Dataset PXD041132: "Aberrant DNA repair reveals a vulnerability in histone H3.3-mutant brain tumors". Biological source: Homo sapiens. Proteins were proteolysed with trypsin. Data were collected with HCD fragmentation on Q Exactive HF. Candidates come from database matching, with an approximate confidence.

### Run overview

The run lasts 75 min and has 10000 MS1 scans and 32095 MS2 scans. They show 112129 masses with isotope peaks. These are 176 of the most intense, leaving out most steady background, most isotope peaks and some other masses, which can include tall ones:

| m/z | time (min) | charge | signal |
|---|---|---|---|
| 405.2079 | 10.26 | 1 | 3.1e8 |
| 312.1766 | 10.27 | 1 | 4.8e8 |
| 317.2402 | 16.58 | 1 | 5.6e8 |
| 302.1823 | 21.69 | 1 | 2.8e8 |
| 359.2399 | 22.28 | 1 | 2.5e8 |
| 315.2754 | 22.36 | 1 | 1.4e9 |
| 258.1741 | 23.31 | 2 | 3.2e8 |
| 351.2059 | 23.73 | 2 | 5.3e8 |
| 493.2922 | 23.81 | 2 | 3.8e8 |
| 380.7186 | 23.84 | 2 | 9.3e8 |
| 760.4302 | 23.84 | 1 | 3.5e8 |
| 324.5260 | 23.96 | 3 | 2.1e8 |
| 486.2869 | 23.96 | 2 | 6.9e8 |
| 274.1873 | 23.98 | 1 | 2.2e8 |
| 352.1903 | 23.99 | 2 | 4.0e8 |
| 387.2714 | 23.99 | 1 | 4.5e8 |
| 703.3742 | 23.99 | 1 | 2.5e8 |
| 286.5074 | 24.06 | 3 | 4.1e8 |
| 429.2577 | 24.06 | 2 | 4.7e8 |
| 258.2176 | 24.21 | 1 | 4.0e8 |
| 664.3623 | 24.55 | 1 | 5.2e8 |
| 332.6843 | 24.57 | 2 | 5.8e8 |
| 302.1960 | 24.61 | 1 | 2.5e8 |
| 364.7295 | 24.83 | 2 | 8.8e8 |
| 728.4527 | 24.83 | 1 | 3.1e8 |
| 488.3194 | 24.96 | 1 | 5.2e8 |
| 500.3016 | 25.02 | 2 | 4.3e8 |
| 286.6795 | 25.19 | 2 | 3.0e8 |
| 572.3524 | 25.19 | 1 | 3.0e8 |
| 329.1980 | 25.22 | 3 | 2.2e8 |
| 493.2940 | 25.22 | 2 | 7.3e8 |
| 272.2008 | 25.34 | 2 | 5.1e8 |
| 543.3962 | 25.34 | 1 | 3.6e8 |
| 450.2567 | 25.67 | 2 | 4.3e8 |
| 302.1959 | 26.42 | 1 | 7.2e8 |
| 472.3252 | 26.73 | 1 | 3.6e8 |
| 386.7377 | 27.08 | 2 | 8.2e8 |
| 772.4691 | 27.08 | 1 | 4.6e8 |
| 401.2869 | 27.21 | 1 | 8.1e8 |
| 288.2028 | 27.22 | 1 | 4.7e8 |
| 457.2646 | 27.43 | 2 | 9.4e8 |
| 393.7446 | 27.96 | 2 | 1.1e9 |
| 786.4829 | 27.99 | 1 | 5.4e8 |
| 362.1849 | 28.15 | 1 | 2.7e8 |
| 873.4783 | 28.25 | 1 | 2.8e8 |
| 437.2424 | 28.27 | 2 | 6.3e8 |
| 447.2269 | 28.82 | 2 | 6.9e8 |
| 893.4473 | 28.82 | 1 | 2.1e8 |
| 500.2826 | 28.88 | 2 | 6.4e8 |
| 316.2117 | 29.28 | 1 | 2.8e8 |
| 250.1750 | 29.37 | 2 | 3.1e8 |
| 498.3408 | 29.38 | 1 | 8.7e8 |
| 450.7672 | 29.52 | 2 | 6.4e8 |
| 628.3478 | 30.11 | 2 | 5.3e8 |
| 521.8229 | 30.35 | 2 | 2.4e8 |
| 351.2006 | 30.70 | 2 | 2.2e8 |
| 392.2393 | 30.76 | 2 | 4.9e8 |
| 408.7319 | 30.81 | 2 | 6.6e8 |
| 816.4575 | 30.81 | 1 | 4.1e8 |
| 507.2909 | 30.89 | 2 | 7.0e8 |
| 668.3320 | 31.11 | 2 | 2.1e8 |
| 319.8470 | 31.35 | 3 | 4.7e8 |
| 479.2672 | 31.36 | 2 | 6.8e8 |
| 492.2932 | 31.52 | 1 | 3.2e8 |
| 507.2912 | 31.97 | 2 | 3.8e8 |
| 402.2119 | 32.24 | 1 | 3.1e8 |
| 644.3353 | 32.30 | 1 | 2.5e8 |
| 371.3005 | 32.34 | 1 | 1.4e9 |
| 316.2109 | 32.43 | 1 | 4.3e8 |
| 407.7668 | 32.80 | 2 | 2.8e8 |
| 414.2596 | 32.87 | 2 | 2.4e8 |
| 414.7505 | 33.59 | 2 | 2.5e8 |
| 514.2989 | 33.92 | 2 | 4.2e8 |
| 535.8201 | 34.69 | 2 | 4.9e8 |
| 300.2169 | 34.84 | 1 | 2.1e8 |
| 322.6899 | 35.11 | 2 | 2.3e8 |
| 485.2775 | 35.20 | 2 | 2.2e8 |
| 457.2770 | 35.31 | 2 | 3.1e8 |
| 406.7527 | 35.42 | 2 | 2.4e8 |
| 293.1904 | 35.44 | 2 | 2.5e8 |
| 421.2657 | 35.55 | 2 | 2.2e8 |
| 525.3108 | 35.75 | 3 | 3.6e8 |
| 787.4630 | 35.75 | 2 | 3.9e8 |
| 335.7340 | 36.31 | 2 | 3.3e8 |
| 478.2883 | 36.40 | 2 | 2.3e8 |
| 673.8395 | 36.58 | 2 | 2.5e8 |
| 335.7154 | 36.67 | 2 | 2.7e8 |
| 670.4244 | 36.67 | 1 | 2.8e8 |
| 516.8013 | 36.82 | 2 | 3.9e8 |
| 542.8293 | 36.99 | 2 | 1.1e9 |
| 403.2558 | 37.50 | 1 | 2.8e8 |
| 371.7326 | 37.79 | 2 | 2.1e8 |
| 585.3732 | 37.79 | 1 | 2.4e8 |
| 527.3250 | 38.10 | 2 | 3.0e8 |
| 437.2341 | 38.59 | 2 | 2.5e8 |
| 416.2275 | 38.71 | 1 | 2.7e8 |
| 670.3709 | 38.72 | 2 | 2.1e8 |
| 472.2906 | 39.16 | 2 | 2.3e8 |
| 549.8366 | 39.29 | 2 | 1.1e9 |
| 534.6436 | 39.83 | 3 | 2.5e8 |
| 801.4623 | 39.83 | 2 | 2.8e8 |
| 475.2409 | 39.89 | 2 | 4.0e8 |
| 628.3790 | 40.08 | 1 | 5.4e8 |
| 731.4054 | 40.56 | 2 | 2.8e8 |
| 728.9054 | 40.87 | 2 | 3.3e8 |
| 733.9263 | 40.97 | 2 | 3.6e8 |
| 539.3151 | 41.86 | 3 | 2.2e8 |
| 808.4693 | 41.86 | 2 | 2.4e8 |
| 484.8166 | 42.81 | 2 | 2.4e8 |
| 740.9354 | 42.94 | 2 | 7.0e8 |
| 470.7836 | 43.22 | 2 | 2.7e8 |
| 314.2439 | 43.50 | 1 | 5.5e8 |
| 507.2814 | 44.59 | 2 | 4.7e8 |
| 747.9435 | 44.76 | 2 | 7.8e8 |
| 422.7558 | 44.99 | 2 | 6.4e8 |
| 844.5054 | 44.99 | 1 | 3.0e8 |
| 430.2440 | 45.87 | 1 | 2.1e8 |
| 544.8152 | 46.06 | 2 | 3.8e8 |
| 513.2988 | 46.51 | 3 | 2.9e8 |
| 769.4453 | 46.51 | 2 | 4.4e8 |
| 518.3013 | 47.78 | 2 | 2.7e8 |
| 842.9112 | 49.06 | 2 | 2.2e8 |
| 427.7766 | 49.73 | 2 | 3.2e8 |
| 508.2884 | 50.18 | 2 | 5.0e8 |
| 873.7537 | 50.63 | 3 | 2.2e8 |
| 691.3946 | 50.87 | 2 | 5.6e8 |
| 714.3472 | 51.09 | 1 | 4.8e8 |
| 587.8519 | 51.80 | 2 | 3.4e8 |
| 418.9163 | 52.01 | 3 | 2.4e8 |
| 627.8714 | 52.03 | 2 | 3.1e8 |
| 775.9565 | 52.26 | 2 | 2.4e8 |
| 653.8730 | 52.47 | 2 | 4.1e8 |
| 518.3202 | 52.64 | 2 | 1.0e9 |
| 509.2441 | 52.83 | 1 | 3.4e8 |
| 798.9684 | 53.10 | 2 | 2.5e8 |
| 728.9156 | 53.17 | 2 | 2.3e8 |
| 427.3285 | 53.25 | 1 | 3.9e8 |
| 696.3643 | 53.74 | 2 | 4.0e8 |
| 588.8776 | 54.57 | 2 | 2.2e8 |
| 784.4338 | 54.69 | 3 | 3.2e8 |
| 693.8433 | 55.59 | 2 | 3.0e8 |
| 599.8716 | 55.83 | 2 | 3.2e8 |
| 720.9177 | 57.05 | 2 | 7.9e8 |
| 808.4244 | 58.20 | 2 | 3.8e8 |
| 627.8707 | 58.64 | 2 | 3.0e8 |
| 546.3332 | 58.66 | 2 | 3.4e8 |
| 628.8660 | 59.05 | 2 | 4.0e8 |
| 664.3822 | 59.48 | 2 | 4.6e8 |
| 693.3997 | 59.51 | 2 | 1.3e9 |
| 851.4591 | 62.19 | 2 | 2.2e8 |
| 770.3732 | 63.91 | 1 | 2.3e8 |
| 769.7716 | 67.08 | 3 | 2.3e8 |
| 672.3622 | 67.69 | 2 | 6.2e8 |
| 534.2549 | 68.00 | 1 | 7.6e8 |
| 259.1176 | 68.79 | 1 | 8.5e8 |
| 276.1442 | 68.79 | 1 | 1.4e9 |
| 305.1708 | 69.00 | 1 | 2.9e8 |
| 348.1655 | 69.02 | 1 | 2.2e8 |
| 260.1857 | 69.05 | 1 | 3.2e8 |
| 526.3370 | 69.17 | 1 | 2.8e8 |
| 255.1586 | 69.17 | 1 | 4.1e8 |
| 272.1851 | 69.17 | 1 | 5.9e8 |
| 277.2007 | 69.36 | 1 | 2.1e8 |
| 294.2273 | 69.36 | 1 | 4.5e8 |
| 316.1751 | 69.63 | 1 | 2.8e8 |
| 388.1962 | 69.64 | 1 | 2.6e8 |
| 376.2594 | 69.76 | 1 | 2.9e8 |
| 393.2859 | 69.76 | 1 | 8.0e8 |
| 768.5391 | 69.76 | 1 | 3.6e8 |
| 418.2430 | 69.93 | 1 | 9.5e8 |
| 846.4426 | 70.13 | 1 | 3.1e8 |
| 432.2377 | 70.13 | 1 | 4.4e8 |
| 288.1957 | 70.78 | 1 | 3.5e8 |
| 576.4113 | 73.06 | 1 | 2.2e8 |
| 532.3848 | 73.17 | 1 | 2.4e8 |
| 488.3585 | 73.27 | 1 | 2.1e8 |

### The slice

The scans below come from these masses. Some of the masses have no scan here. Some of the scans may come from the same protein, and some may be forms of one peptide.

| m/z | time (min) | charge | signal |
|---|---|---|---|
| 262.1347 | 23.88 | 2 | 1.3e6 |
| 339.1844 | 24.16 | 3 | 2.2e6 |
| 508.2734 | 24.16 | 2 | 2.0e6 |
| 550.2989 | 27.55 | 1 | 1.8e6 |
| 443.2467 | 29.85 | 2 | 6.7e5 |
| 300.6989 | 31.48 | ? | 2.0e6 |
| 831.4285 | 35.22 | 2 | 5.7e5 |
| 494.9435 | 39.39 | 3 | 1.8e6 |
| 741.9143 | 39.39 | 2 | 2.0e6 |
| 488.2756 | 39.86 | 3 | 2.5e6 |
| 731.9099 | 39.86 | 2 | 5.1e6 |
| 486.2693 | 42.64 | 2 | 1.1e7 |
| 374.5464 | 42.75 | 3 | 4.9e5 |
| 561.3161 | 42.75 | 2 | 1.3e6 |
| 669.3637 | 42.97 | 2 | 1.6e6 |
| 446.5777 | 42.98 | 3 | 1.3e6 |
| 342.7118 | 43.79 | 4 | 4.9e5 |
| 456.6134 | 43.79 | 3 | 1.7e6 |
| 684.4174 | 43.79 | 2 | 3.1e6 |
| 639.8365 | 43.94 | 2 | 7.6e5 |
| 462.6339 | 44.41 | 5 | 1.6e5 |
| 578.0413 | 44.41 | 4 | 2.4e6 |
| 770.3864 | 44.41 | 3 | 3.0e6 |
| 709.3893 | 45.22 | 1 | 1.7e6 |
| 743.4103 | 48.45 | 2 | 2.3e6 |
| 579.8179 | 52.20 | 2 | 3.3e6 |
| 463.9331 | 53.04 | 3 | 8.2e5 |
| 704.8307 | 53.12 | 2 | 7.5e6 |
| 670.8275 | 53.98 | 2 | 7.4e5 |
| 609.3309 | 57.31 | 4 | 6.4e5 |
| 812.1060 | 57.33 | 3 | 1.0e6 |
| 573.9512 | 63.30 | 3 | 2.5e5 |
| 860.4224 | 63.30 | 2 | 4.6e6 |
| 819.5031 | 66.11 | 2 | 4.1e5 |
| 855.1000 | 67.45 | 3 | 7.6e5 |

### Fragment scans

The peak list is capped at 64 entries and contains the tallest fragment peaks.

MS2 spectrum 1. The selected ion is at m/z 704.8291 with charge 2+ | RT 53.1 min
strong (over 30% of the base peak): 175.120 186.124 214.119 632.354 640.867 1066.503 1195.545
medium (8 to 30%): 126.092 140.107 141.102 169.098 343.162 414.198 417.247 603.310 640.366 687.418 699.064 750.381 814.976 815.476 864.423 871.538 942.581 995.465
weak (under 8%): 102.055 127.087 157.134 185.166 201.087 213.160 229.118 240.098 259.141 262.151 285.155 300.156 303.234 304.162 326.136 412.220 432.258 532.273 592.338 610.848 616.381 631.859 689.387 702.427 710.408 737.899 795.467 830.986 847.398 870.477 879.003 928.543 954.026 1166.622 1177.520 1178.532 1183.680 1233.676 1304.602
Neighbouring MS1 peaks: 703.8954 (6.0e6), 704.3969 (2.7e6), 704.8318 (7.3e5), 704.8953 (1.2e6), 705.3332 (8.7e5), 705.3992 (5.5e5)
Peak annotations: y1 +R at 175.12, y2 +E at 304.16, y3 +I at 417.25, y4 +D at 532.27, y5 +A at 603.31, y6 +F at 750.38, y7 +N at 864.42, y8 +M at 995.47, y9 +A at 1066.50, y10 +E at 1195.55, b2 +NV at 214.12, b3 +E at 343.16, b4 +A at 414.20, y7-NH3 at 847.40, b3-NH3 at 326.14, a2 at 186.12, internal EA at 201.09, internal VE at 229.12, internal VEA at 300.16, Imm-E at 102.06
Putative IDs:
  NVEAMNFADIER (prob. 99%)
Protein: Dihydrolipoyllysine-residue succinyltransferase component of 2-oxoglutarate dehydrogenase complex, mitochondrial (DLST, P36957)

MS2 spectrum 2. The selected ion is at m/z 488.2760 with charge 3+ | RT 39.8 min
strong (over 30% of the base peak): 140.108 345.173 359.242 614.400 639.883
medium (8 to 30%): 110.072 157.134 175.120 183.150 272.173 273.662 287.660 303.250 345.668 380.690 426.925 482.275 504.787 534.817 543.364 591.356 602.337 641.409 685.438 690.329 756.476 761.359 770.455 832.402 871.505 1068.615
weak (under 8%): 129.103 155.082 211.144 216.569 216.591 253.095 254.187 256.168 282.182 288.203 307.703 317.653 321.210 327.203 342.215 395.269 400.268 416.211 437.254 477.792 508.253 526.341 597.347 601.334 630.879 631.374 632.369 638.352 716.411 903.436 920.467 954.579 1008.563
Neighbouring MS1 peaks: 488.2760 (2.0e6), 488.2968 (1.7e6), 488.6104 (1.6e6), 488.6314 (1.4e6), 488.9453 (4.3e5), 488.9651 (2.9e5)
Peak annotations: y1 +R at 175.12, y2 +L at 288.20, y3 +A at 359.24, y4 +K[Propionyl] at 543.36, y5 +A at 614.40, y5²⁺ at 307.70, y6 +A at 685.44, y7 +A at 756.48, y8 +D at 871.51, y9 +H at 1008.56, y9²⁺ at 504.79, y11²⁺ +AK[Propionyl] at 632.37, b9 at 920.47, y3-NH3 at 342.22, y4-NH3 at 526.34, b4-H2O at 437.25, b5-H2O²⁺ at 287.66, b6-NH3 at 690.33, b6-H2O²⁺ at 345.17, b6-NH3²⁺ at 345.67, b7-NH3 at 761.36, b7-H2O²⁺ at 380.69, b8-NH3 at 832.40, b8-H2O²⁺ at 416.21, b9-NH3 at 903.44, parent-H2O³⁺ at 482.28, internal HD at 253.10, internal AK[Propionyl] at 256.17, internal AAK[Propionyl] at 327.20, internal AK[Propionyl]HD at 508.25, Imm-H at 110.07
Putative IDs:
  QAAK[Propionyl]HDAAAK[Propionyl]ALR (prob. 90%)
Protein: Double-stranded RNA-binding protein Staufen homolog 1 (STAU1, O95793)

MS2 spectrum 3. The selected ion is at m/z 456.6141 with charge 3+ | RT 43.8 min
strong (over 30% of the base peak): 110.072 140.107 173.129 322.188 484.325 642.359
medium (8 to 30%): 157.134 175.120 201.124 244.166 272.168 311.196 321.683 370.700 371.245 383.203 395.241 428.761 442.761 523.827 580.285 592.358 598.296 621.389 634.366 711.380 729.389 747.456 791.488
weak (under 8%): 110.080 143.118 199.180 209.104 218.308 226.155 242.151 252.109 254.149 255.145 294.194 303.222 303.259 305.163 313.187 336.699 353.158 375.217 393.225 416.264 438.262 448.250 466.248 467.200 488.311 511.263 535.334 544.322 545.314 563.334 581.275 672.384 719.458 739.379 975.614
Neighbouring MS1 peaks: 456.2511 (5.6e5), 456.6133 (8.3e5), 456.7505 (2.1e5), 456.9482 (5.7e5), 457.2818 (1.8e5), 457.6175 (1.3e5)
Peak annotations: y1 +R at 175.12, y2 +P at 272.17, y3 +V at 371.25, y4 +I at 484.33, y5 +H at 621.39, y5²⁺ at 311.20, y7 +GL at 791.49, y8 +K[Propionyl] at 975.61, y8²⁺ at 488.31, y9²⁺ +A at 523.83, y10²⁺ +H at 592.36, y10³⁺ at 395.24, b2 +K[Propionyl]H at 322.19, b3 +A at 393.23, b5 +K[Propionyl]G at 634.37, b6 +L at 747.46, b7²⁺ +H at 442.76, y2-NH3 at 255.15, b2-NH3 at 305.16, b3-H2O at 375.22, a1 at 157.13, a2 at 294.19, a6 at 719.46, internal AK[Propionyl]G at 313.19, Imm-H at 110.07
Putative IDs:
  K[Propionyl]HAK[Propionyl]GLHIVPR (prob. 85%)
  anything else (prob. 15%)
Protein: Chitinase domain-containing protein 1 (CHID1, Q9BWS9)

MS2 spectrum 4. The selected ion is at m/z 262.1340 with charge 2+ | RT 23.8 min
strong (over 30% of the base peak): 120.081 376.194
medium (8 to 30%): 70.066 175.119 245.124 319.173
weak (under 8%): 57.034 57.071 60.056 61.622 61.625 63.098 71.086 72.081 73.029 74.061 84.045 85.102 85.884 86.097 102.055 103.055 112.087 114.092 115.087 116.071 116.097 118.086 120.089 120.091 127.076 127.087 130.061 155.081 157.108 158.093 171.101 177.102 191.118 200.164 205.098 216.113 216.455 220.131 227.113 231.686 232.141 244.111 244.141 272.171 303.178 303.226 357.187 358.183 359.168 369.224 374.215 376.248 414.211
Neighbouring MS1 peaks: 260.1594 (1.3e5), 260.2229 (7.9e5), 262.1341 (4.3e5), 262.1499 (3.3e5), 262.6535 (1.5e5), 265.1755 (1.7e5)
Peak annotations: nothing assigned
Putative IDs: no reliable match

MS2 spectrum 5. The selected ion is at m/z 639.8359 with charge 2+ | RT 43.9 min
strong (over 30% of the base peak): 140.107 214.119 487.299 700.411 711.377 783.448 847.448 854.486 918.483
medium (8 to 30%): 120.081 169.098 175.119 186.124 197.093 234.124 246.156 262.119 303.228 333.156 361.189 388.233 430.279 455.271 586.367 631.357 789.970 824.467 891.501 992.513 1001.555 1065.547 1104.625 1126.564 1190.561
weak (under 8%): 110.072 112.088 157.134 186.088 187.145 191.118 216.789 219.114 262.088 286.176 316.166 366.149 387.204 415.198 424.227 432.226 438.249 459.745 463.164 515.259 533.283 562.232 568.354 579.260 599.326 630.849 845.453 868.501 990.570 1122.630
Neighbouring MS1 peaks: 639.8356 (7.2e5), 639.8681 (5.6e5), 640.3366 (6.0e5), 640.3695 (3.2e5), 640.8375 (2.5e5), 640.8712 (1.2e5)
Peak annotations: y1 +R at 175.12, y2 +A at 246.16, y3 +K[Propionyl] at 430.28, y4 +G at 487.30, y5 +V at 586.37, y6 +N at 700.41, y7 +M[Oxidation] at 847.45, y7²⁺ at 424.23, y8 +A at 918.48, y8²⁺ at 459.75, y9 +F at 1065.55, y9²⁺ at 533.28, b2 +VN at 214.12, b3 +F at 361.19, b4 +A at 432.23, b5 +M[Oxidation] at 579.26, y7-CH4SO at 783.45, y8-CH4SO at 854.49, y9-CH4SO at 1001.56, b2-NH3 at 197.09, b4-NH3 at 415.20, b5-CH4SO at 515.26, b5-NH3 at 562.23, a2 at 186.12, internal FA-CO at 191.12, internal FA at 219.11, internal NF-CO at 234.12, internal M[Oxidation]N at 262.09, internal NF at 262.12, internal NFA at 333.16, internal FAM[Oxidation] at 366.15, Imm-R-NH3 at 112.09, Imm-F at 120.08
Putative IDs:
  VNFAM[Oxidation]NVGK[Propionyl]AR (prob. 90%)
Protein: Pyruvate kinase PKM (PKM, P14618)

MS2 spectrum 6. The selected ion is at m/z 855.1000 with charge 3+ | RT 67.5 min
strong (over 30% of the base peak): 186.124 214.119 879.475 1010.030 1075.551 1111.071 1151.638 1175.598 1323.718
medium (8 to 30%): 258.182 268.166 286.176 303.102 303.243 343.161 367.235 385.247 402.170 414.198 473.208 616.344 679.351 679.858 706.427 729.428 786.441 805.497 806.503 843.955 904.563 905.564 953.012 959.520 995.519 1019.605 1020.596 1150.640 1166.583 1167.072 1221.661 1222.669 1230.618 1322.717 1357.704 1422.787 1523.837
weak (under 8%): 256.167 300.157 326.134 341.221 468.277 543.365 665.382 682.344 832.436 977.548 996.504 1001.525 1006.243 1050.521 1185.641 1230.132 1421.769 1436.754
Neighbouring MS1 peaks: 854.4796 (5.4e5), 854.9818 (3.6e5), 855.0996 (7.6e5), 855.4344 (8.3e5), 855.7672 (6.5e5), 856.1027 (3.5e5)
Against scan 1, the neutral mass is about 1154.63 Da heavier. Recurring here: that scan's b2, b3 and b4.
Peak annotations: y5 at 616.34, y6 +L at 729.43, y8 +TE at 959.52, y11²⁺ +RTI at 665.38, y13²⁺ +IE at 786.44, y14²⁺ +D at 843.96, y15²⁺ +A at 879.48, y16²⁺ +F at 953.01, y17²⁺ +N at 1010.03, y18²⁺ +M at 1075.55, y19²⁺ +A at 1111.07, y20²⁺ +E at 1175.60, b2 +NV at 214.12, b3 +E at 343.16, b4 +A at 414.20, y17-NH3²⁺ at 1001.53, y20-H2O²⁺ at 1166.58, y20-NH3²⁺ at 1167.07, b3-NH3 at 326.13, a2 at 186.12, internal K[Propionyl]A at 256.17, internal VEA at 300.16
Putative IDs:
  NVEAMNFADIERTITELGEK[Propionyl]AR (prob. 75%)
  anything else (prob. 25%)
Protein: Dihydrolipoyllysine-residue succinyltransferase component of 2-oxoglutarate dehydrogenase complex, mitochondrial (DLST, P36957), if the peptide is right

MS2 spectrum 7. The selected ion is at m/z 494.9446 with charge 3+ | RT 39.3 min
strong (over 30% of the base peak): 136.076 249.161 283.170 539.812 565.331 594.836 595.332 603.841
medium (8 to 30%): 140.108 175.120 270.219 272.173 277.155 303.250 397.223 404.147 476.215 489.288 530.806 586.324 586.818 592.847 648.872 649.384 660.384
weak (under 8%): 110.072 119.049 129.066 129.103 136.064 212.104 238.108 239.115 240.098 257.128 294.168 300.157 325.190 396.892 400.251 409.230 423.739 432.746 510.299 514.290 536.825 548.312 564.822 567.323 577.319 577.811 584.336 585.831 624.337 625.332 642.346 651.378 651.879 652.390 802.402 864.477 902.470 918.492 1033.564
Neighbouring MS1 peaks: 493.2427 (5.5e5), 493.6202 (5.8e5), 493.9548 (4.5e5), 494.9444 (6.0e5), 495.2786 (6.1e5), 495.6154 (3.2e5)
Peak annotations: y1 +R at 175.12, y2 +P at 272.17, y4 +HR at 565.33, y4²⁺ at 283.17, y6 +K[Propionyl]D at 864.48, y6²⁺ at 432.75, y7²⁺ +L at 489.29, y8²⁺ +T at 539.81, y9²⁺ +Q at 603.84, y10²⁺ +I at 660.38, b2 +YI at 277.16, b7 at 918.49, y4-NH3 at 548.31, y6-H2O²⁺ at 423.74, y8-H2O²⁺ at 530.81, y9-H2O²⁺ at 594.84, y9-NH3²⁺ at 595.33, y10-H2O²⁺ at 651.38, a2 at 249.16, internal HR at 294.17, internal K[Propionyl]D at 300.16, internal TLK[Propionyl]D at 514.29, Imm-H at 110.07, Imm-Y at 136.08, y10-H2O²⁺ 13C at 651.88
Putative IDs:
  YIQTLK[Propionyl]DHRPR (prob. 90%)
Protein: Chitinase domain-containing protein 1 (CHID1, Q9BWS9)

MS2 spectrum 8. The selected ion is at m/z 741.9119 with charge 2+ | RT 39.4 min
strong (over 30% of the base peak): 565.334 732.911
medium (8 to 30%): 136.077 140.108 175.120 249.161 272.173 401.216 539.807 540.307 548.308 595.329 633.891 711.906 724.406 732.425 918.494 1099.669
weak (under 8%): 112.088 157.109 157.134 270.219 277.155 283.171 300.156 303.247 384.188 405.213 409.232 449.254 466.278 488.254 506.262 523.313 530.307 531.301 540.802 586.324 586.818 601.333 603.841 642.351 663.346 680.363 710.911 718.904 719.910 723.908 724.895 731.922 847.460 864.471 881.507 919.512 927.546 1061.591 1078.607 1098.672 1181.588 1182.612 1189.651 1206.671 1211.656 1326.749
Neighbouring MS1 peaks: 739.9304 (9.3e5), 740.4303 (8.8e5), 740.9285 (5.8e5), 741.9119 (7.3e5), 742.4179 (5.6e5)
The same neutral mass as scan 7, at another charge and at about the same time. Recurring here: scan 7's b2, b7, y1, y2, y4, y8²⁺ and y9²⁺.
Peak annotations: y1 +R at 175.12, y2 +P at 272.17, y4 +HR at 565.33, y5 +D at 680.36, y8 +TLK[Propionyl] at 1078.61, y8²⁺ at 539.81, y9 +Q at 1206.67, y9²⁺ at 603.84, b2 +YI at 277.16, b3 +Q at 405.21, b4 +T at 506.26, b7 +LK[Propionyl]D at 918.49, b9 +HR at 1211.66, y1-H2O at 157.11, y4-NH3 at 548.31, y6-NH3 at 847.46, y8-NH3 at 1061.59, y8-NH3²⁺ at 531.30, y9-NH3 at 1189.65, y9-NH3²⁺ at 595.33, b4-H2O at 488.25, b5-H2O at 601.33, a2 at 249.16, parent-H2O²⁺ at 732.91, internal K[Propionyl]D at 300.16, Imm-R-NH3 at 112.09, Imm-Y at 136.08, y8²⁺ 13C at 540.31
Putative IDs:
  YIQTLK[Propionyl]DHRPR (prob. 90%)
Protein: Chitinase domain-containing protein 1 (CHID1, Q9BWS9)

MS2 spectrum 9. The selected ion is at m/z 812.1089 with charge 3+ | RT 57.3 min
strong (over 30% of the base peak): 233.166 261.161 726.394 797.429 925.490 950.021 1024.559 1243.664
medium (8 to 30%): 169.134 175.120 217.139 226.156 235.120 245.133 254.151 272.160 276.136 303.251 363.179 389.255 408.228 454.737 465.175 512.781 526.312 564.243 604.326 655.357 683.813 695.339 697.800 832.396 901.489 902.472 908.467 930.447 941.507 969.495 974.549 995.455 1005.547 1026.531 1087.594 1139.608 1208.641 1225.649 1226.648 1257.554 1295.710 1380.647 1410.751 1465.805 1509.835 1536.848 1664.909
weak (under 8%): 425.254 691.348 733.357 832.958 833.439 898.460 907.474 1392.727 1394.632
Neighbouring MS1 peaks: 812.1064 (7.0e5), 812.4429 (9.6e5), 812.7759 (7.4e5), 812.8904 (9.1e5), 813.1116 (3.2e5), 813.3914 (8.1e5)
Peak annotations: y1 +R at 175.12, y3 +TL at 389.26, y4 +H at 526.31, y5 +E at 655.36, y6 +A at 726.39, y7 +A at 797.43, y8 +Q at 925.49, y9 +V at 1024.56, y9²⁺ at 512.78, y11 +SK[Propionyl] at 1295.71, y13 +GL at 1465.81, y14 +A at 1536.85, y15 +Q at 1664.91, y15²⁺ at 832.96, y16²⁺ +H at 901.49, y17²⁺ +P at 950.02, y19²⁺ +FQ at 1087.59, b2 +LF at 261.16, b3 +F at 408.23, b7 at 898.46, b8 +A at 969.50, b9 +G at 1026.53, b10 +L at 1139.61, b11 +S at 1226.65, b12 +K[Propionyl] at 1410.75, b13 +V at 1509.84, y8-H2O at 907.47, y8-NH3 at 908.47, y8-NH3²⁺ at 454.74, y17-NH3²⁺ at 941.51, y18-NH3²⁺ at 1005.55, b11-H2O at 1208.64, b12-H2O at 1392.73, a2 at 233.17, internal PH at 235.12, internal SK[Propionyl]-H2O at 254.15, internal SK[Propionyl] at 272.16, internal FQ at 276.14, internal QPH at 363.18, internal PHQAGL at 604.33
Putative IDs:
  LFFQPHQAGLSK[Propionyl]VQAAEHTLR (prob. 90%)
Protein: Ubiquitin-like modifier-activating enzyme 5 (UBA5, Q9GZZ9)

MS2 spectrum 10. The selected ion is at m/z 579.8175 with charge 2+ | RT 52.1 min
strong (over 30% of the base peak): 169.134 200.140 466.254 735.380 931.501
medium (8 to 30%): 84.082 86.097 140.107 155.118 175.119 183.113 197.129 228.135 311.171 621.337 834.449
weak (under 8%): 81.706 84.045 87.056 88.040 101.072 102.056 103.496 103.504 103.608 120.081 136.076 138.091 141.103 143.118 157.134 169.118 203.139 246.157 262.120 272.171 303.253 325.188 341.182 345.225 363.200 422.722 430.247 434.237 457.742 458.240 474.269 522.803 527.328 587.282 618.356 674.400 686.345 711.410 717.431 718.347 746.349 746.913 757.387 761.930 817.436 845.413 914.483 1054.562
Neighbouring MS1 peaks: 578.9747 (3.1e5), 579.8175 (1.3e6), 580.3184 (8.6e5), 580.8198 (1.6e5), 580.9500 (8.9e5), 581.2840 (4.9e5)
Peak annotations: y1 +R at 175.12, y2 +A at 246.16, y3 +V at 345.23, y4 +E at 474.27, y5 +F at 621.34, y5²⁺ at 311.17, y6 +N at 735.38, y7 +V at 834.45, y8 +P at 931.50, y8²⁺ at 466.25, b2 +NL at 228.14, b3 +P at 325.19, y6-NH3 at 718.35, y8-NH3 at 914.48, y8-NH3²⁺ at 457.74, a1 at 87.06, a2 at 200.14, internal PV-CO at 169.13, internal PV at 197.13, internal NF at 262.12, internal PVNF at 458.24, internal PVNFE at 587.28, Imm-E-H2O at 84.05, Imm-L/I at 86.10, Imm-E at 102.06, Imm-F at 120.08
Putative IDs:
  NLPVNFEVAR (prob. 99%)
Protein: Double-stranded RNA-binding protein Staufen homolog 1 (STAU1, O95793)

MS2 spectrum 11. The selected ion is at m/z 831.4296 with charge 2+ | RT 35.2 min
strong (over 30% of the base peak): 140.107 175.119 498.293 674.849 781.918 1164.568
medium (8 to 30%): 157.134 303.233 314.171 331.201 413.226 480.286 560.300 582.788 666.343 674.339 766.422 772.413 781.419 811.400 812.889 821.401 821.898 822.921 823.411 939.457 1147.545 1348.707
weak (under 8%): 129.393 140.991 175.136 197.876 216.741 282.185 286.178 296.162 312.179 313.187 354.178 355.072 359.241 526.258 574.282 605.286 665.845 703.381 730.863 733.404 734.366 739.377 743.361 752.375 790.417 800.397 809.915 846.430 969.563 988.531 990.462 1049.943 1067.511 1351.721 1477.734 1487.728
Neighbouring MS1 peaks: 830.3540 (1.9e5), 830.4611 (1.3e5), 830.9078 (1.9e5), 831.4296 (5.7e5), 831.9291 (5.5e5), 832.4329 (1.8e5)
Peak annotations: y1 +R at 175.12, y2 +H at 312.18, y3 +T at 413.23, y4 +F at 560.30, y5 +N at 674.34, y6 +H at 811.40, y7 +Q at 939.46, y8 +Q at 1067.51, y9 +P at 1164.57, y9²⁺ at 582.79, y10²⁺ +K[Propionyl] at 674.85, y11 +E at 1477.73, y11²⁺ at 739.38, b2 +K[Propionyl]E at 314.17, b3 +K[Propionyl] at 498.29, b7 at 988.53, b11 at 1487.73, y9-NH3 at 1147.55, y9-NH3²⁺ at 574.28, y10-H2O²⁺ at 665.85, y10-NH3²⁺ at 666.34, y11-NH3²⁺ at 730.86, b2-H2O at 296.16, b3-H2O at 480.29, a1 at 157.13, a2 at 286.18, parent-NH3²⁺ at 822.92, internal PQQ at 354.18
Putative IDs:
  K[Propionyl]EK[Propionyl]PQQHNFTHR (prob. 50%)
  [Propionyl]-KEK[Propionyl]PQQHNFTHR (prob. 40%)
The peaks do not settle the modification site.
Protein: Transducin beta-like protein 2 (TBL2, Q9Y4P3)

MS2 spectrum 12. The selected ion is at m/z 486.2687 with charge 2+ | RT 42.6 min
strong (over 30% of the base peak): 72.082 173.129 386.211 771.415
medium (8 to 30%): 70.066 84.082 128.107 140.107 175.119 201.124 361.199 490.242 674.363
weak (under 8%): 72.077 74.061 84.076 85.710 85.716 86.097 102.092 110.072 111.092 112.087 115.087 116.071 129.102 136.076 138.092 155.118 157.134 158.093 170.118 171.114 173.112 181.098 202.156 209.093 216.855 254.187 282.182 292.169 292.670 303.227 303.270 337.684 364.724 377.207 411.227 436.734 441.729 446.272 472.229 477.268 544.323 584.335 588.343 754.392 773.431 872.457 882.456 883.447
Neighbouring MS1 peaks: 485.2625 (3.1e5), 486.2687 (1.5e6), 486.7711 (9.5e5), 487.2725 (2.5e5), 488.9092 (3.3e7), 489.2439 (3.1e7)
Peak annotations: y1 +R at 175.12, y2 +W at 361.20, y3 +E at 490.24, y4 +K[Propionyl] at 674.36, y4²⁺ at 337.68, y5 +P at 771.42, y5²⁺ at 386.21, y6 +T at 872.46, y6²⁺ at 436.73, b2 +VT at 201.12, y1-NH3 at 158.09, y3-H2O at 472.23, y5-NH3 at 754.39, y5-H2O²⁺ at 377.21, a2 at 173.13, parent-H2O²⁺ at 477.27, internal PK[Propionyl]-CO at 254.19, internal PK[Propionyl] at 282.18, internal PK[Propionyl]E at 411.23, Imm-P at 70.07, Imm-V at 72.08, Imm-T at 74.06, Imm-R-NH3 at 112.09
Putative IDs:
  VTPK[Propionyl]EWR (prob. 90%)
Protein: Cytochrome c oxidase subunit 7B, mitochondrial (COX7B, P24311)

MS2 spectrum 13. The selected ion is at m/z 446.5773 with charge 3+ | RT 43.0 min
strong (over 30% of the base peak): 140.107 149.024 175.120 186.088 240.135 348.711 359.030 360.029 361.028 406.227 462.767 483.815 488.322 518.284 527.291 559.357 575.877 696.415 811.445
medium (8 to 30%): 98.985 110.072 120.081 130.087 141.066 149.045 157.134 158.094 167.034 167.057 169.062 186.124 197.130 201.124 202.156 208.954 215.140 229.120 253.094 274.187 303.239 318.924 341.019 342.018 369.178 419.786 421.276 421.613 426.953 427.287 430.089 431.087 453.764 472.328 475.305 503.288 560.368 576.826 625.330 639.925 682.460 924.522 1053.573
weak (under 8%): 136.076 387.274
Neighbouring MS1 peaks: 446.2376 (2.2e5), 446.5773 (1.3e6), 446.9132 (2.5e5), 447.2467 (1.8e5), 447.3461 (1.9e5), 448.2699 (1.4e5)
Peak annotations: y1 +R at 175.12, y2 +V at 274.19, y3 +L at 387.27, y4 +T at 488.32, y5 +A at 559.36, y6 +H at 696.42, y6²⁺ at 348.71, y7 +D at 811.45, y7²⁺ at 406.23, y8 +L at 924.52, y8²⁺ at 462.77, y9 +E at 1053.57, y10²⁺ +V at 576.83, b2 +AN at 186.09, b5 +VEL at 527.29, y8-H2O²⁺ at 453.76, y9-H2O²⁺ at 518.28, y11-NH3²⁺ at 625.33, b2-NH3 at 169.06, a2 at 158.09, internal TL-H2O at 197.13, internal VE-CO at 201.12, internal TL at 215.14, internal VE at 229.12, internal DH at 253.09, Imm-H at 110.07
Putative IDs:
  ANVELDHATLVR (prob. 99%)
Protein: Transducin beta-like protein 2 (TBL2, Q9Y4P3)

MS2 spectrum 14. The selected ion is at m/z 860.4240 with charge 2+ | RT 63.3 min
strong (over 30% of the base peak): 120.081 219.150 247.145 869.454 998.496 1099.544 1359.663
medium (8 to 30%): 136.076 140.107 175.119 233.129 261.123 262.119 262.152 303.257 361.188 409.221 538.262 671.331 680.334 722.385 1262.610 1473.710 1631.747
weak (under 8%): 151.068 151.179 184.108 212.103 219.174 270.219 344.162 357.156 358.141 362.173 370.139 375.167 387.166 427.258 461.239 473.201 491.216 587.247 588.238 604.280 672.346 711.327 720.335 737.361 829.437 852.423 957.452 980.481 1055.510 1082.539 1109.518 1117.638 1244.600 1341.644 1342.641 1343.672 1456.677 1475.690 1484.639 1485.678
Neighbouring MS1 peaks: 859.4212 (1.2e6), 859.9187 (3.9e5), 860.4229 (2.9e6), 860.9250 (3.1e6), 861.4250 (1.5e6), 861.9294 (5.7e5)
Peak annotations: y1 +R at 175.12, y2 +S at 262.15, y3 +F at 409.22, y4 +E at 538.26, y5 +K[Propionyl] at 722.39, y6 +F at 869.45, y7 +E at 998.50, y8 +T at 1099.54, y9 +Y at 1262.61, y10 +P at 1359.66, y10²⁺ at 680.33, y11 +N at 1473.71, y11²⁺ at 737.36, b2 +VF at 247.15, b3 +N at 361.19, y6-NH3 at 852.42, y7-H2O at 980.48, y9-H2O at 1244.60, y10-H2O at 1341.64, y10-NH3 at 1342.64, y10-H2O²⁺ at 671.33, y11-NH3 at 1456.68, b3-NH3 at 344.16, b5-NH3 at 604.28, a2 at 219.15, internal NP-CO at 184.11, internal NP at 212.10, internal PY-CO at 233.13, internal PY at 261.12, internal FN at 262.12, internal PYT at 362.17, internal NPY at 375.17, internal EFK[Propionyl] at 461.24, internal PYTE at 491.22, Imm-F at 120.08, Imm-Y at 136.08
Putative IDs:
  VFNPYTEFK[Propionyl]EFSR (prob. 90%)
Protein: EF-hand domain-containing protein D2 (EFHD2, Q96C19)

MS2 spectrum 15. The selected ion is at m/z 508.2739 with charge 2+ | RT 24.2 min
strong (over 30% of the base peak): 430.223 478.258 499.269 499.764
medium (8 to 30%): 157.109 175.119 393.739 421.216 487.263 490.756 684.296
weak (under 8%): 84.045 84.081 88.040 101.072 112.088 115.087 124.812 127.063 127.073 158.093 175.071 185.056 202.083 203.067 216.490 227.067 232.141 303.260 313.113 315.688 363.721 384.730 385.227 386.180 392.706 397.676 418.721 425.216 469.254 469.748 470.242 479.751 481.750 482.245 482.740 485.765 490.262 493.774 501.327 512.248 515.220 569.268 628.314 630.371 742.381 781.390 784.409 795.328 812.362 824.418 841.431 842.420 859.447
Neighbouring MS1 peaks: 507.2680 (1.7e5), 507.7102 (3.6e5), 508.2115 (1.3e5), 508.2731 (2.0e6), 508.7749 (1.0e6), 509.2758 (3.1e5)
Peak annotations: y1 +R at 175.12, y2 +G at 232.14, y4 +LR at 501.33, y5 +E at 630.37, y5²⁺ at 315.69, y6²⁺ +R at 393.74, b3 +NDR at 386.18, b4 +E at 515.22, b6 +LR at 784.41, b6²⁺ at 392.71, b7 +G at 841.43, b7²⁺ at 421.22, y1-H2O at 157.11, y1-NH3 at 158.09, y6-H2O²⁺ at 384.73, y6-NH3²⁺ at 385.23, a2 at 202.08, parent-H2O²⁺ at 499.27, parent-NH3²⁺ at 499.76, Imm-E-H2O at 84.05, Imm-D at 88.04, Imm-R-NH3 at 112.09
Putative IDs:
  NDRELRGR (prob. 98%)
Protein: U6 snRNA-associated Sm-like protein LSm3 (LSM3, P62310)

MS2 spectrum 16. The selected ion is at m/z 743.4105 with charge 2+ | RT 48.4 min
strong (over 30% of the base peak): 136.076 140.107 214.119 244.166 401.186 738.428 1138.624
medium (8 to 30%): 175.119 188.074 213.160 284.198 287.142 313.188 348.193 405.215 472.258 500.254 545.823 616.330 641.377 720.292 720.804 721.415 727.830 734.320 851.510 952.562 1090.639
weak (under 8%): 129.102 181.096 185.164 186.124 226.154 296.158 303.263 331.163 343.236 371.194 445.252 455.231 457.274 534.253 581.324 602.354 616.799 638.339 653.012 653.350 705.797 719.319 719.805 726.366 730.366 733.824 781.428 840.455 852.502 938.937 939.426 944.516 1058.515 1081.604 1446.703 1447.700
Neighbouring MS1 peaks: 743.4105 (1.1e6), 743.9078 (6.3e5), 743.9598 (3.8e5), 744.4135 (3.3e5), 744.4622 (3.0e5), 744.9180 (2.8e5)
Peak annotations: y1 +R at 175.12, y4 +GVN at 445.25, y6 +PV at 641.38, y7 +P at 738.43, y8 +L at 851.51, y9 +T at 952.56, y10 +E at 1081.60, y11 +G at 1138.62, b2 +YK[Propionyl] at 348.19, b3 +G at 405.22, b4 +E at 534.25, b2-NH3 at 331.16, internal K[Propionyl]GE at 371.19, Imm-Y at 136.08
Putative IDs:
  YK[Propionyl]GETLPPVGVNR (prob. 90%)
Protein: Acyl-coenzyme A thioesterase 2, mitochondrial (ACOT2, P49753) (or a close relative)

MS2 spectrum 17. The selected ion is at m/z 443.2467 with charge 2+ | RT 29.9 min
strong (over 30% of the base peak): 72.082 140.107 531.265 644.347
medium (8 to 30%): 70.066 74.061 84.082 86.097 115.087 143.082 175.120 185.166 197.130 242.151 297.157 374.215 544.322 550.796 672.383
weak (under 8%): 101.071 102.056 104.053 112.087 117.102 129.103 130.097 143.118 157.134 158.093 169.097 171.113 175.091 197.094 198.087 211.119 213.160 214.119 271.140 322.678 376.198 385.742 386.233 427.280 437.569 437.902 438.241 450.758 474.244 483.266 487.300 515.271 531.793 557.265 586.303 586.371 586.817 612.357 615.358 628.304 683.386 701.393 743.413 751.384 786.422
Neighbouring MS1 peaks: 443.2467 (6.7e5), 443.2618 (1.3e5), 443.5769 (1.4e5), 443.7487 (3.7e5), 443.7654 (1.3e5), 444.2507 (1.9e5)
Peak annotations: y1 +R at 175.12, y3 +AQ at 374.22, y4 +L at 487.30, y5 +G at 544.32, y6 +A at 615.36, y7 +G at 672.38, y8 +N at 786.42, b2 +VN at 214.12, b3 +G at 271.14, y1-NH3 at 158.09, b2-NH3 at 197.09, internal AGL at 242.15, Imm-V at 72.08, Imm-L/I at 86.10, Imm-Q at 101.07, Imm-R-NH3 at 112.09
Putative IDs:
  VNGAGLAQR (prob. 99%)
Protein: Partitioning defective 6 homolog gamma (PARD6G, Q9BYG4)

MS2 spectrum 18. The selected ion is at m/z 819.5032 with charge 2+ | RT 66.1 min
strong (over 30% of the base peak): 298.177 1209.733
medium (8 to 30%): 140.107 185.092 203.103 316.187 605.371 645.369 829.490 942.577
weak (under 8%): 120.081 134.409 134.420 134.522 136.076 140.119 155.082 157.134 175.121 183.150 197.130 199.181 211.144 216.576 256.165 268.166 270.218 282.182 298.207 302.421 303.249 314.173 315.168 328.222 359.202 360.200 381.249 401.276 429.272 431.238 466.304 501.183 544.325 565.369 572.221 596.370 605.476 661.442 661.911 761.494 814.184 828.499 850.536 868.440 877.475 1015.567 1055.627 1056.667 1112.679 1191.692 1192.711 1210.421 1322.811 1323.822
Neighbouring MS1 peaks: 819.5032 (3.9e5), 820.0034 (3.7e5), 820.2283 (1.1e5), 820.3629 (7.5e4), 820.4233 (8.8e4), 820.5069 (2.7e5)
Peak annotations: y1 +R at 175.12, y3 +AN at 360.20, y4 +A at 431.24, y5 +I at 544.33, y6 +T at 645.37, y7 +K[Propionyl] at 829.49, y8 +L at 942.58, y10 +GL at 1112.68, y11 +P at 1209.73, y11²⁺ at 605.37, y12 +L at 1322.81, y12²⁺ at 661.91, b2 +TT at 203.10, b3 +L at 316.19, b4 +L at 429.27, y11-NH3 at 1192.71, y11-H2O²⁺ at 596.37, b2-H2O at 185.09, b3-H2O at 298.18, a4 at 401.28, internal PG at 155.08, internal LP-CO at 183.15, internal LP at 211.14, internal IAA at 256.17, internal LPG at 268.17, internal TLL at 328.22, internal LLPG at 381.25, internal PGLLK[Propionyl] at 565.37, y12 13C at 1323.82
Putative IDs:
  TTLLPGLLK[Propionyl]TIAANR (prob. 90%)
Protein: Phenylalanine--tRNA ligase beta subunit (FARSB, Q9NSD9)

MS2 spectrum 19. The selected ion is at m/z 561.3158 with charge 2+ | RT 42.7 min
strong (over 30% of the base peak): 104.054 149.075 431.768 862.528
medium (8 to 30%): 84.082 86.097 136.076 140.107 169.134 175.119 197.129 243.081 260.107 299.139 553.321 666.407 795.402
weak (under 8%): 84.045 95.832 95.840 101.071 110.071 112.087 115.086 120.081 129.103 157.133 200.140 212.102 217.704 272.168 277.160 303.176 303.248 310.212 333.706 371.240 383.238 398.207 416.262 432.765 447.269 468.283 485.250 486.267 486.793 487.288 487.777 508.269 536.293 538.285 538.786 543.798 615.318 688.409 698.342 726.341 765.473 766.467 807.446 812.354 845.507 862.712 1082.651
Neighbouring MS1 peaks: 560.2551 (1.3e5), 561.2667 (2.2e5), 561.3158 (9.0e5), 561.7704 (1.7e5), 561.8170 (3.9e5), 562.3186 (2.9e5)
Peak annotations: y1 +R at 175.12, y2 +Q at 303.18, y3 +L at 416.26, y4 +H at 553.32, y5 +I at 666.41, y5²⁺ at 333.71, y6 +V at 765.47, y6²⁺ at 383.24, y7 +P at 862.53, y7²⁺ at 431.77, b2 +MQ at 260.11, y4-NH3 at 536.29, y7-NH3 at 845.51, y8-NH3²⁺ at 487.29, b2-NH3 at 243.08, internal PV-CO at 169.13, internal PV at 197.13, internal PVI at 310.21, internal PVIH at 447.27, Imm-Q-NH3 at 84.05, Imm-L/I at 86.10, Imm-Q at 101.07, Imm-M at 104.05, Imm-H at 110.07, Imm-R-NH3 at 112.09
Putative IDs:
  MQPVIHLQR (prob. 99%)
Protein: Kinetochore-associated protein NSL1 homolog (NSL1, Q96IY1)

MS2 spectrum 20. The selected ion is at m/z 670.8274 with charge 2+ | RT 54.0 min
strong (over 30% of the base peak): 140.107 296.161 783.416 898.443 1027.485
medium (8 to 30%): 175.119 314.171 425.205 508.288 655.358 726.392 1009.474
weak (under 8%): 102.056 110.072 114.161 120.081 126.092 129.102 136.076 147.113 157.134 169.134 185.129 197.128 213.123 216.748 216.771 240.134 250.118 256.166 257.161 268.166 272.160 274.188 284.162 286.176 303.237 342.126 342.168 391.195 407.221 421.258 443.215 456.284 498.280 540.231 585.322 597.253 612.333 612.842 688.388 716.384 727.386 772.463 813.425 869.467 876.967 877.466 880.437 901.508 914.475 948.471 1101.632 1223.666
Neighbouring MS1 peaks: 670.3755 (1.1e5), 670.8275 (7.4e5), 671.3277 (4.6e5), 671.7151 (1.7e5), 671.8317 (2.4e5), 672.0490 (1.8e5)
Peak annotations: y1 +R at 175.12, y2 +V at 274.19, y3 +F at 421.26, y4 +S at 508.29, y5 +F at 655.36, y6 +A at 726.39, y7 +G at 783.42, y8 +D at 898.44, y9 +E at 1027.49, b2 +EK[Propionyl] at 314.17, b3 +E at 443.22, y2-NH3 at 257.16, y8-H2O at 880.44, y9-H2O at 1009.47, b2-H2O at 296.16, b3-H2O at 425.21, b4-H2O at 540.23, b5-H2O at 597.25, a1 at 102.06, a2 at 286.18, Imm-F at 120.08
Putative IDs:
  EK[Propionyl]EDGAFSFVR (prob. 90%)
Protein: Sorting nexin-17 (SNX17, Q15036)

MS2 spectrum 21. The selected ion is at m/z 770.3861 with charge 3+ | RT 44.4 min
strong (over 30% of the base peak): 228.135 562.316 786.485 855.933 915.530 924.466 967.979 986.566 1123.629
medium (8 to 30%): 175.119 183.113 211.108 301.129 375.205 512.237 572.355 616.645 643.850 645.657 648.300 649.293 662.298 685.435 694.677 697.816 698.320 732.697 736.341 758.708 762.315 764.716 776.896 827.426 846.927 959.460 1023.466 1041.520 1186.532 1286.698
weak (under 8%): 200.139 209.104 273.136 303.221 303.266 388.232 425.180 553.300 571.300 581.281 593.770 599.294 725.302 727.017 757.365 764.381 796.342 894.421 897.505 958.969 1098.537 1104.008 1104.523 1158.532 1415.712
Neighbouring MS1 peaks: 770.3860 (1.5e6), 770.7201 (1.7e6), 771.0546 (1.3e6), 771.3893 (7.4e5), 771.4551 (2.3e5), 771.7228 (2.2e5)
Peak annotations: y1 +R at 175.12, y3 +NV at 388.23, y4 +K[Propionyl] at 572.36, y5 +I at 685.44, y6 +T at 786.49, y7 +E at 915.53, y8 +A at 986.57, y9 +H at 1123.63, y9²⁺ at 562.32, y10 +Y at 1286.70, y10²⁺ at 643.85, y12²⁺ +HE at 776.90, y13²⁺ +T at 827.43, y14²⁺ +G at 855.93, y15²⁺ +H at 924.47, y16²⁺ +S at 967.98, y16³⁺ at 645.66, y17²⁺ +F at 1041.52, y17³⁺ at 694.68, y18²⁺ +N at 1098.54, y18³⁺ at 732.70, b2 +LN at 228.14, b3 +F at 375.21, b5 +SH at 599.29, b7 +GT at 757.37, b8 +H at 894.42, b9 +E at 1023.47, b9²⁺ at 512.24, b10 +Y at 1186.53, b10²⁺ at 593.77, b11²⁺ +H at 662.30, b12²⁺ +A at 697.82, y14-H2O²⁺ at 846.93, y16-H2O²⁺ at 958.97, y16-NH3²⁺ at 959.46, b2-NH3 at 211.11, b5-H2O at 581.28, a2 at 200.14, a5 at 571.30, a10 at 1158.53, parent-H2O³⁺ at 764.38, parent-NH3³⁺ at 764.72, internal HA at 209.10, internal YH-CO at 273.14, internal YH at 301.13, internal GTHE at 425.18, b12²⁺ 13C at 698.32
Putative IDs:
  LNFSHGTHEYHAETIK[Propionyl]NVR (prob. 90%)
Protein: Pyruvate kinase PKM (PKM, P14618)

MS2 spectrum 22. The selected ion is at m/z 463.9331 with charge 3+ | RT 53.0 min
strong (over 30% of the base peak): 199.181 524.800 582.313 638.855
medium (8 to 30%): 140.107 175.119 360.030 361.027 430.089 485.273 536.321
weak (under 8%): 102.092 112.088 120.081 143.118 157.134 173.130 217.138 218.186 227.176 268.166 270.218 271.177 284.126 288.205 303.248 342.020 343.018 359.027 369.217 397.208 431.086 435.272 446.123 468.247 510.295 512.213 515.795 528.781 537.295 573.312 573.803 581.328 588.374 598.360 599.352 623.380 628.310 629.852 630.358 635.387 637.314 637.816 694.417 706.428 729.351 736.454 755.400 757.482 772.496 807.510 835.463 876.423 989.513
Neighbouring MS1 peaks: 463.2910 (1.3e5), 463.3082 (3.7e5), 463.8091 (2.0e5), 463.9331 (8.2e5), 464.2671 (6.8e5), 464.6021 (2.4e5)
Peak annotations: y1 +R at 175.12, y2 +L at 288.21, y3 +F at 435.27, y4 +T at 536.32, y5 +V at 635.39, y6 +A at 706.43, y7 +E at 835.46, y9²⁺ +GR at 524.80, y10²⁺ +D at 582.31, y11²⁺ +I at 638.86, b2 +LI at 227.18, b7 at 755.40, y2-NH3 at 271.18, y9-H2O²⁺ at 515.80, y10-H2O²⁺ at 573.31, y10-NH3²⁺ at 573.80, y11-H2O²⁺ at 629.85, a2 at 199.18, Imm-R-NH3 at 112.09, Imm-F at 120.08
Putative IDs:
  LIDGREAVTFLR (prob. 99%)
Protein: Dihydrolipoyllysine-residue succinyltransferase component of 2-oxoglutarate dehydrogenase complex, mitochondrial (DLST, P36957)

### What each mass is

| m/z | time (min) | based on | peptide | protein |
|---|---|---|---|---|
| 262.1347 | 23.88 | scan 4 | no label | - |
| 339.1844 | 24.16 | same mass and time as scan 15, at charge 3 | NDRELRGR | LSM3 |
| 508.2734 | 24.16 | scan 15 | NDRELRGR | LSM3 |
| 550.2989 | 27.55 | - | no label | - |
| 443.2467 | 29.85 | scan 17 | VNGAGLAQR | PARD6G |
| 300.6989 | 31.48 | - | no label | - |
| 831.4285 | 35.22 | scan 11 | K[Propionyl]EK[Propionyl]PQQHNFTHR (site uncertain) | TBL2 |
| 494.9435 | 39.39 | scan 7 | YIQTLK[Propionyl]DHRPR | CHID1 |
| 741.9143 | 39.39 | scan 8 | YIQTLK[Propionyl]DHRPR | CHID1 |
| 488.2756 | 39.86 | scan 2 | QAAK[Propionyl]HDAAAK[Propionyl]ALR | STAU1 |
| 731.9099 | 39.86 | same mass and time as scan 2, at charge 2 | QAAK[Propionyl]HDAAAK[Propionyl]ALR | STAU1 |
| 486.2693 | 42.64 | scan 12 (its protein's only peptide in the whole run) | VTPK[Propionyl]EWR | COX7B (rests on one peptide) |
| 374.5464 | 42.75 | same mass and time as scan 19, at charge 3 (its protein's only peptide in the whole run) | MQPVIHLQR | NSL1 (rests on one peptide) |
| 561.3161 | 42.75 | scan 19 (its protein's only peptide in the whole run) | MQPVIHLQR | NSL1 (rests on one peptide) |
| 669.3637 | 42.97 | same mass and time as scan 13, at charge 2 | ANVELDHATLVR | TBL2 |
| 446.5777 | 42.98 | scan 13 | ANVELDHATLVR | TBL2 |
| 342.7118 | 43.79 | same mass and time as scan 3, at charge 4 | K[Propionyl]HAK[Propionyl]GLHIVPR | CHID1 |
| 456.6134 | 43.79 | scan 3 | K[Propionyl]HAK[Propionyl]GLHIVPR | CHID1 |
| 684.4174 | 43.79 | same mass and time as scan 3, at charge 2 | K[Propionyl]HAK[Propionyl]GLHIVPR | CHID1 |
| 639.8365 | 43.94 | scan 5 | VNFAM[Oxidation]NVGK[Propionyl]AR | PKM |
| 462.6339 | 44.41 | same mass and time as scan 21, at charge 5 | LNFSHGTHEYHAETIK[Propionyl]NVR | PKM |
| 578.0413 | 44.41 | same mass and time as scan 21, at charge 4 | LNFSHGTHEYHAETIK[Propionyl]NVR | PKM |
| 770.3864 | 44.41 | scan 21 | LNFSHGTHEYHAETIK[Propionyl]NVR | PKM |
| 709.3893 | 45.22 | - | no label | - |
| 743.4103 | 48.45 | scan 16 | YK[Propionyl]GETLPPVGVNR | ACOT2 (or a close relative) |
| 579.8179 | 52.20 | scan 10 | NLPVNFEVAR | STAU1 |
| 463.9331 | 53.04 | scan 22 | LIDGREAVTFLR | DLST |
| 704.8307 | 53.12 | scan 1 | NVEAMNFADIER | DLST |
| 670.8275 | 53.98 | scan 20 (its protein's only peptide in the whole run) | EK[Propionyl]EDGAFSFVR | SNX17 (rests on one peptide) |
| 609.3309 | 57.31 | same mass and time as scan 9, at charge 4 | LFFQPHQAGLSK[Propionyl]VQAAEHTLR | UBA5 |
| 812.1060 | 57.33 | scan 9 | LFFQPHQAGLSK[Propionyl]VQAAEHTLR | UBA5 |
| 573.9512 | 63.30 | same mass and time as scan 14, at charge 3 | VFNPYTEFK[Propionyl]EFSR | EFHD2 |
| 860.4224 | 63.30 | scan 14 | VFNPYTEFK[Propionyl]EFSR | EFHD2 |
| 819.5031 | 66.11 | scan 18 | TTLLPGLLK[Propionyl]TIAANR | FARSB |
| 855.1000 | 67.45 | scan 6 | NVEAMNFADIERTITELGEK[Propionyl]AR (uncertain) | DLST, if the peptide is right |

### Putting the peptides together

- Scans 1 and 22: 2 peptides of Dihydrolipoyllysine-residue succinyltransferase component of 2-oxoglutarate dehydrogenase complex, mitochondrial (DLST, P36957). These scans cover residues 334-345 and 426-437 of its 453 residues. Scan 6 may belong here too.
- Scans 2 and 10: 2 peptides of Double-stranded RNA-binding protein Staufen homolog 1 (STAU1, O95793). These scans cover residues 146-158 and 197-206 of its 577 residues.
- Scans 3, 7 and 8: 2 peptides of Chitinase domain-containing protein 1 (CHID1, Q9BWS9). These scans cover residues 139-149 and 321-331 of its 393 residues.
- Scans 5 and 21: 2 peptides of Pyruvate kinase PKM (PKM, P14618). These scans cover residues 74-92 and 490-500 of its 531 residues.
- Scans 11 and 13: 2 peptides of Transducin beta-like protein 2 (TBL2, Q9Y4P3). These scans cover residues 69-80 and 132-143 of its 447 residues.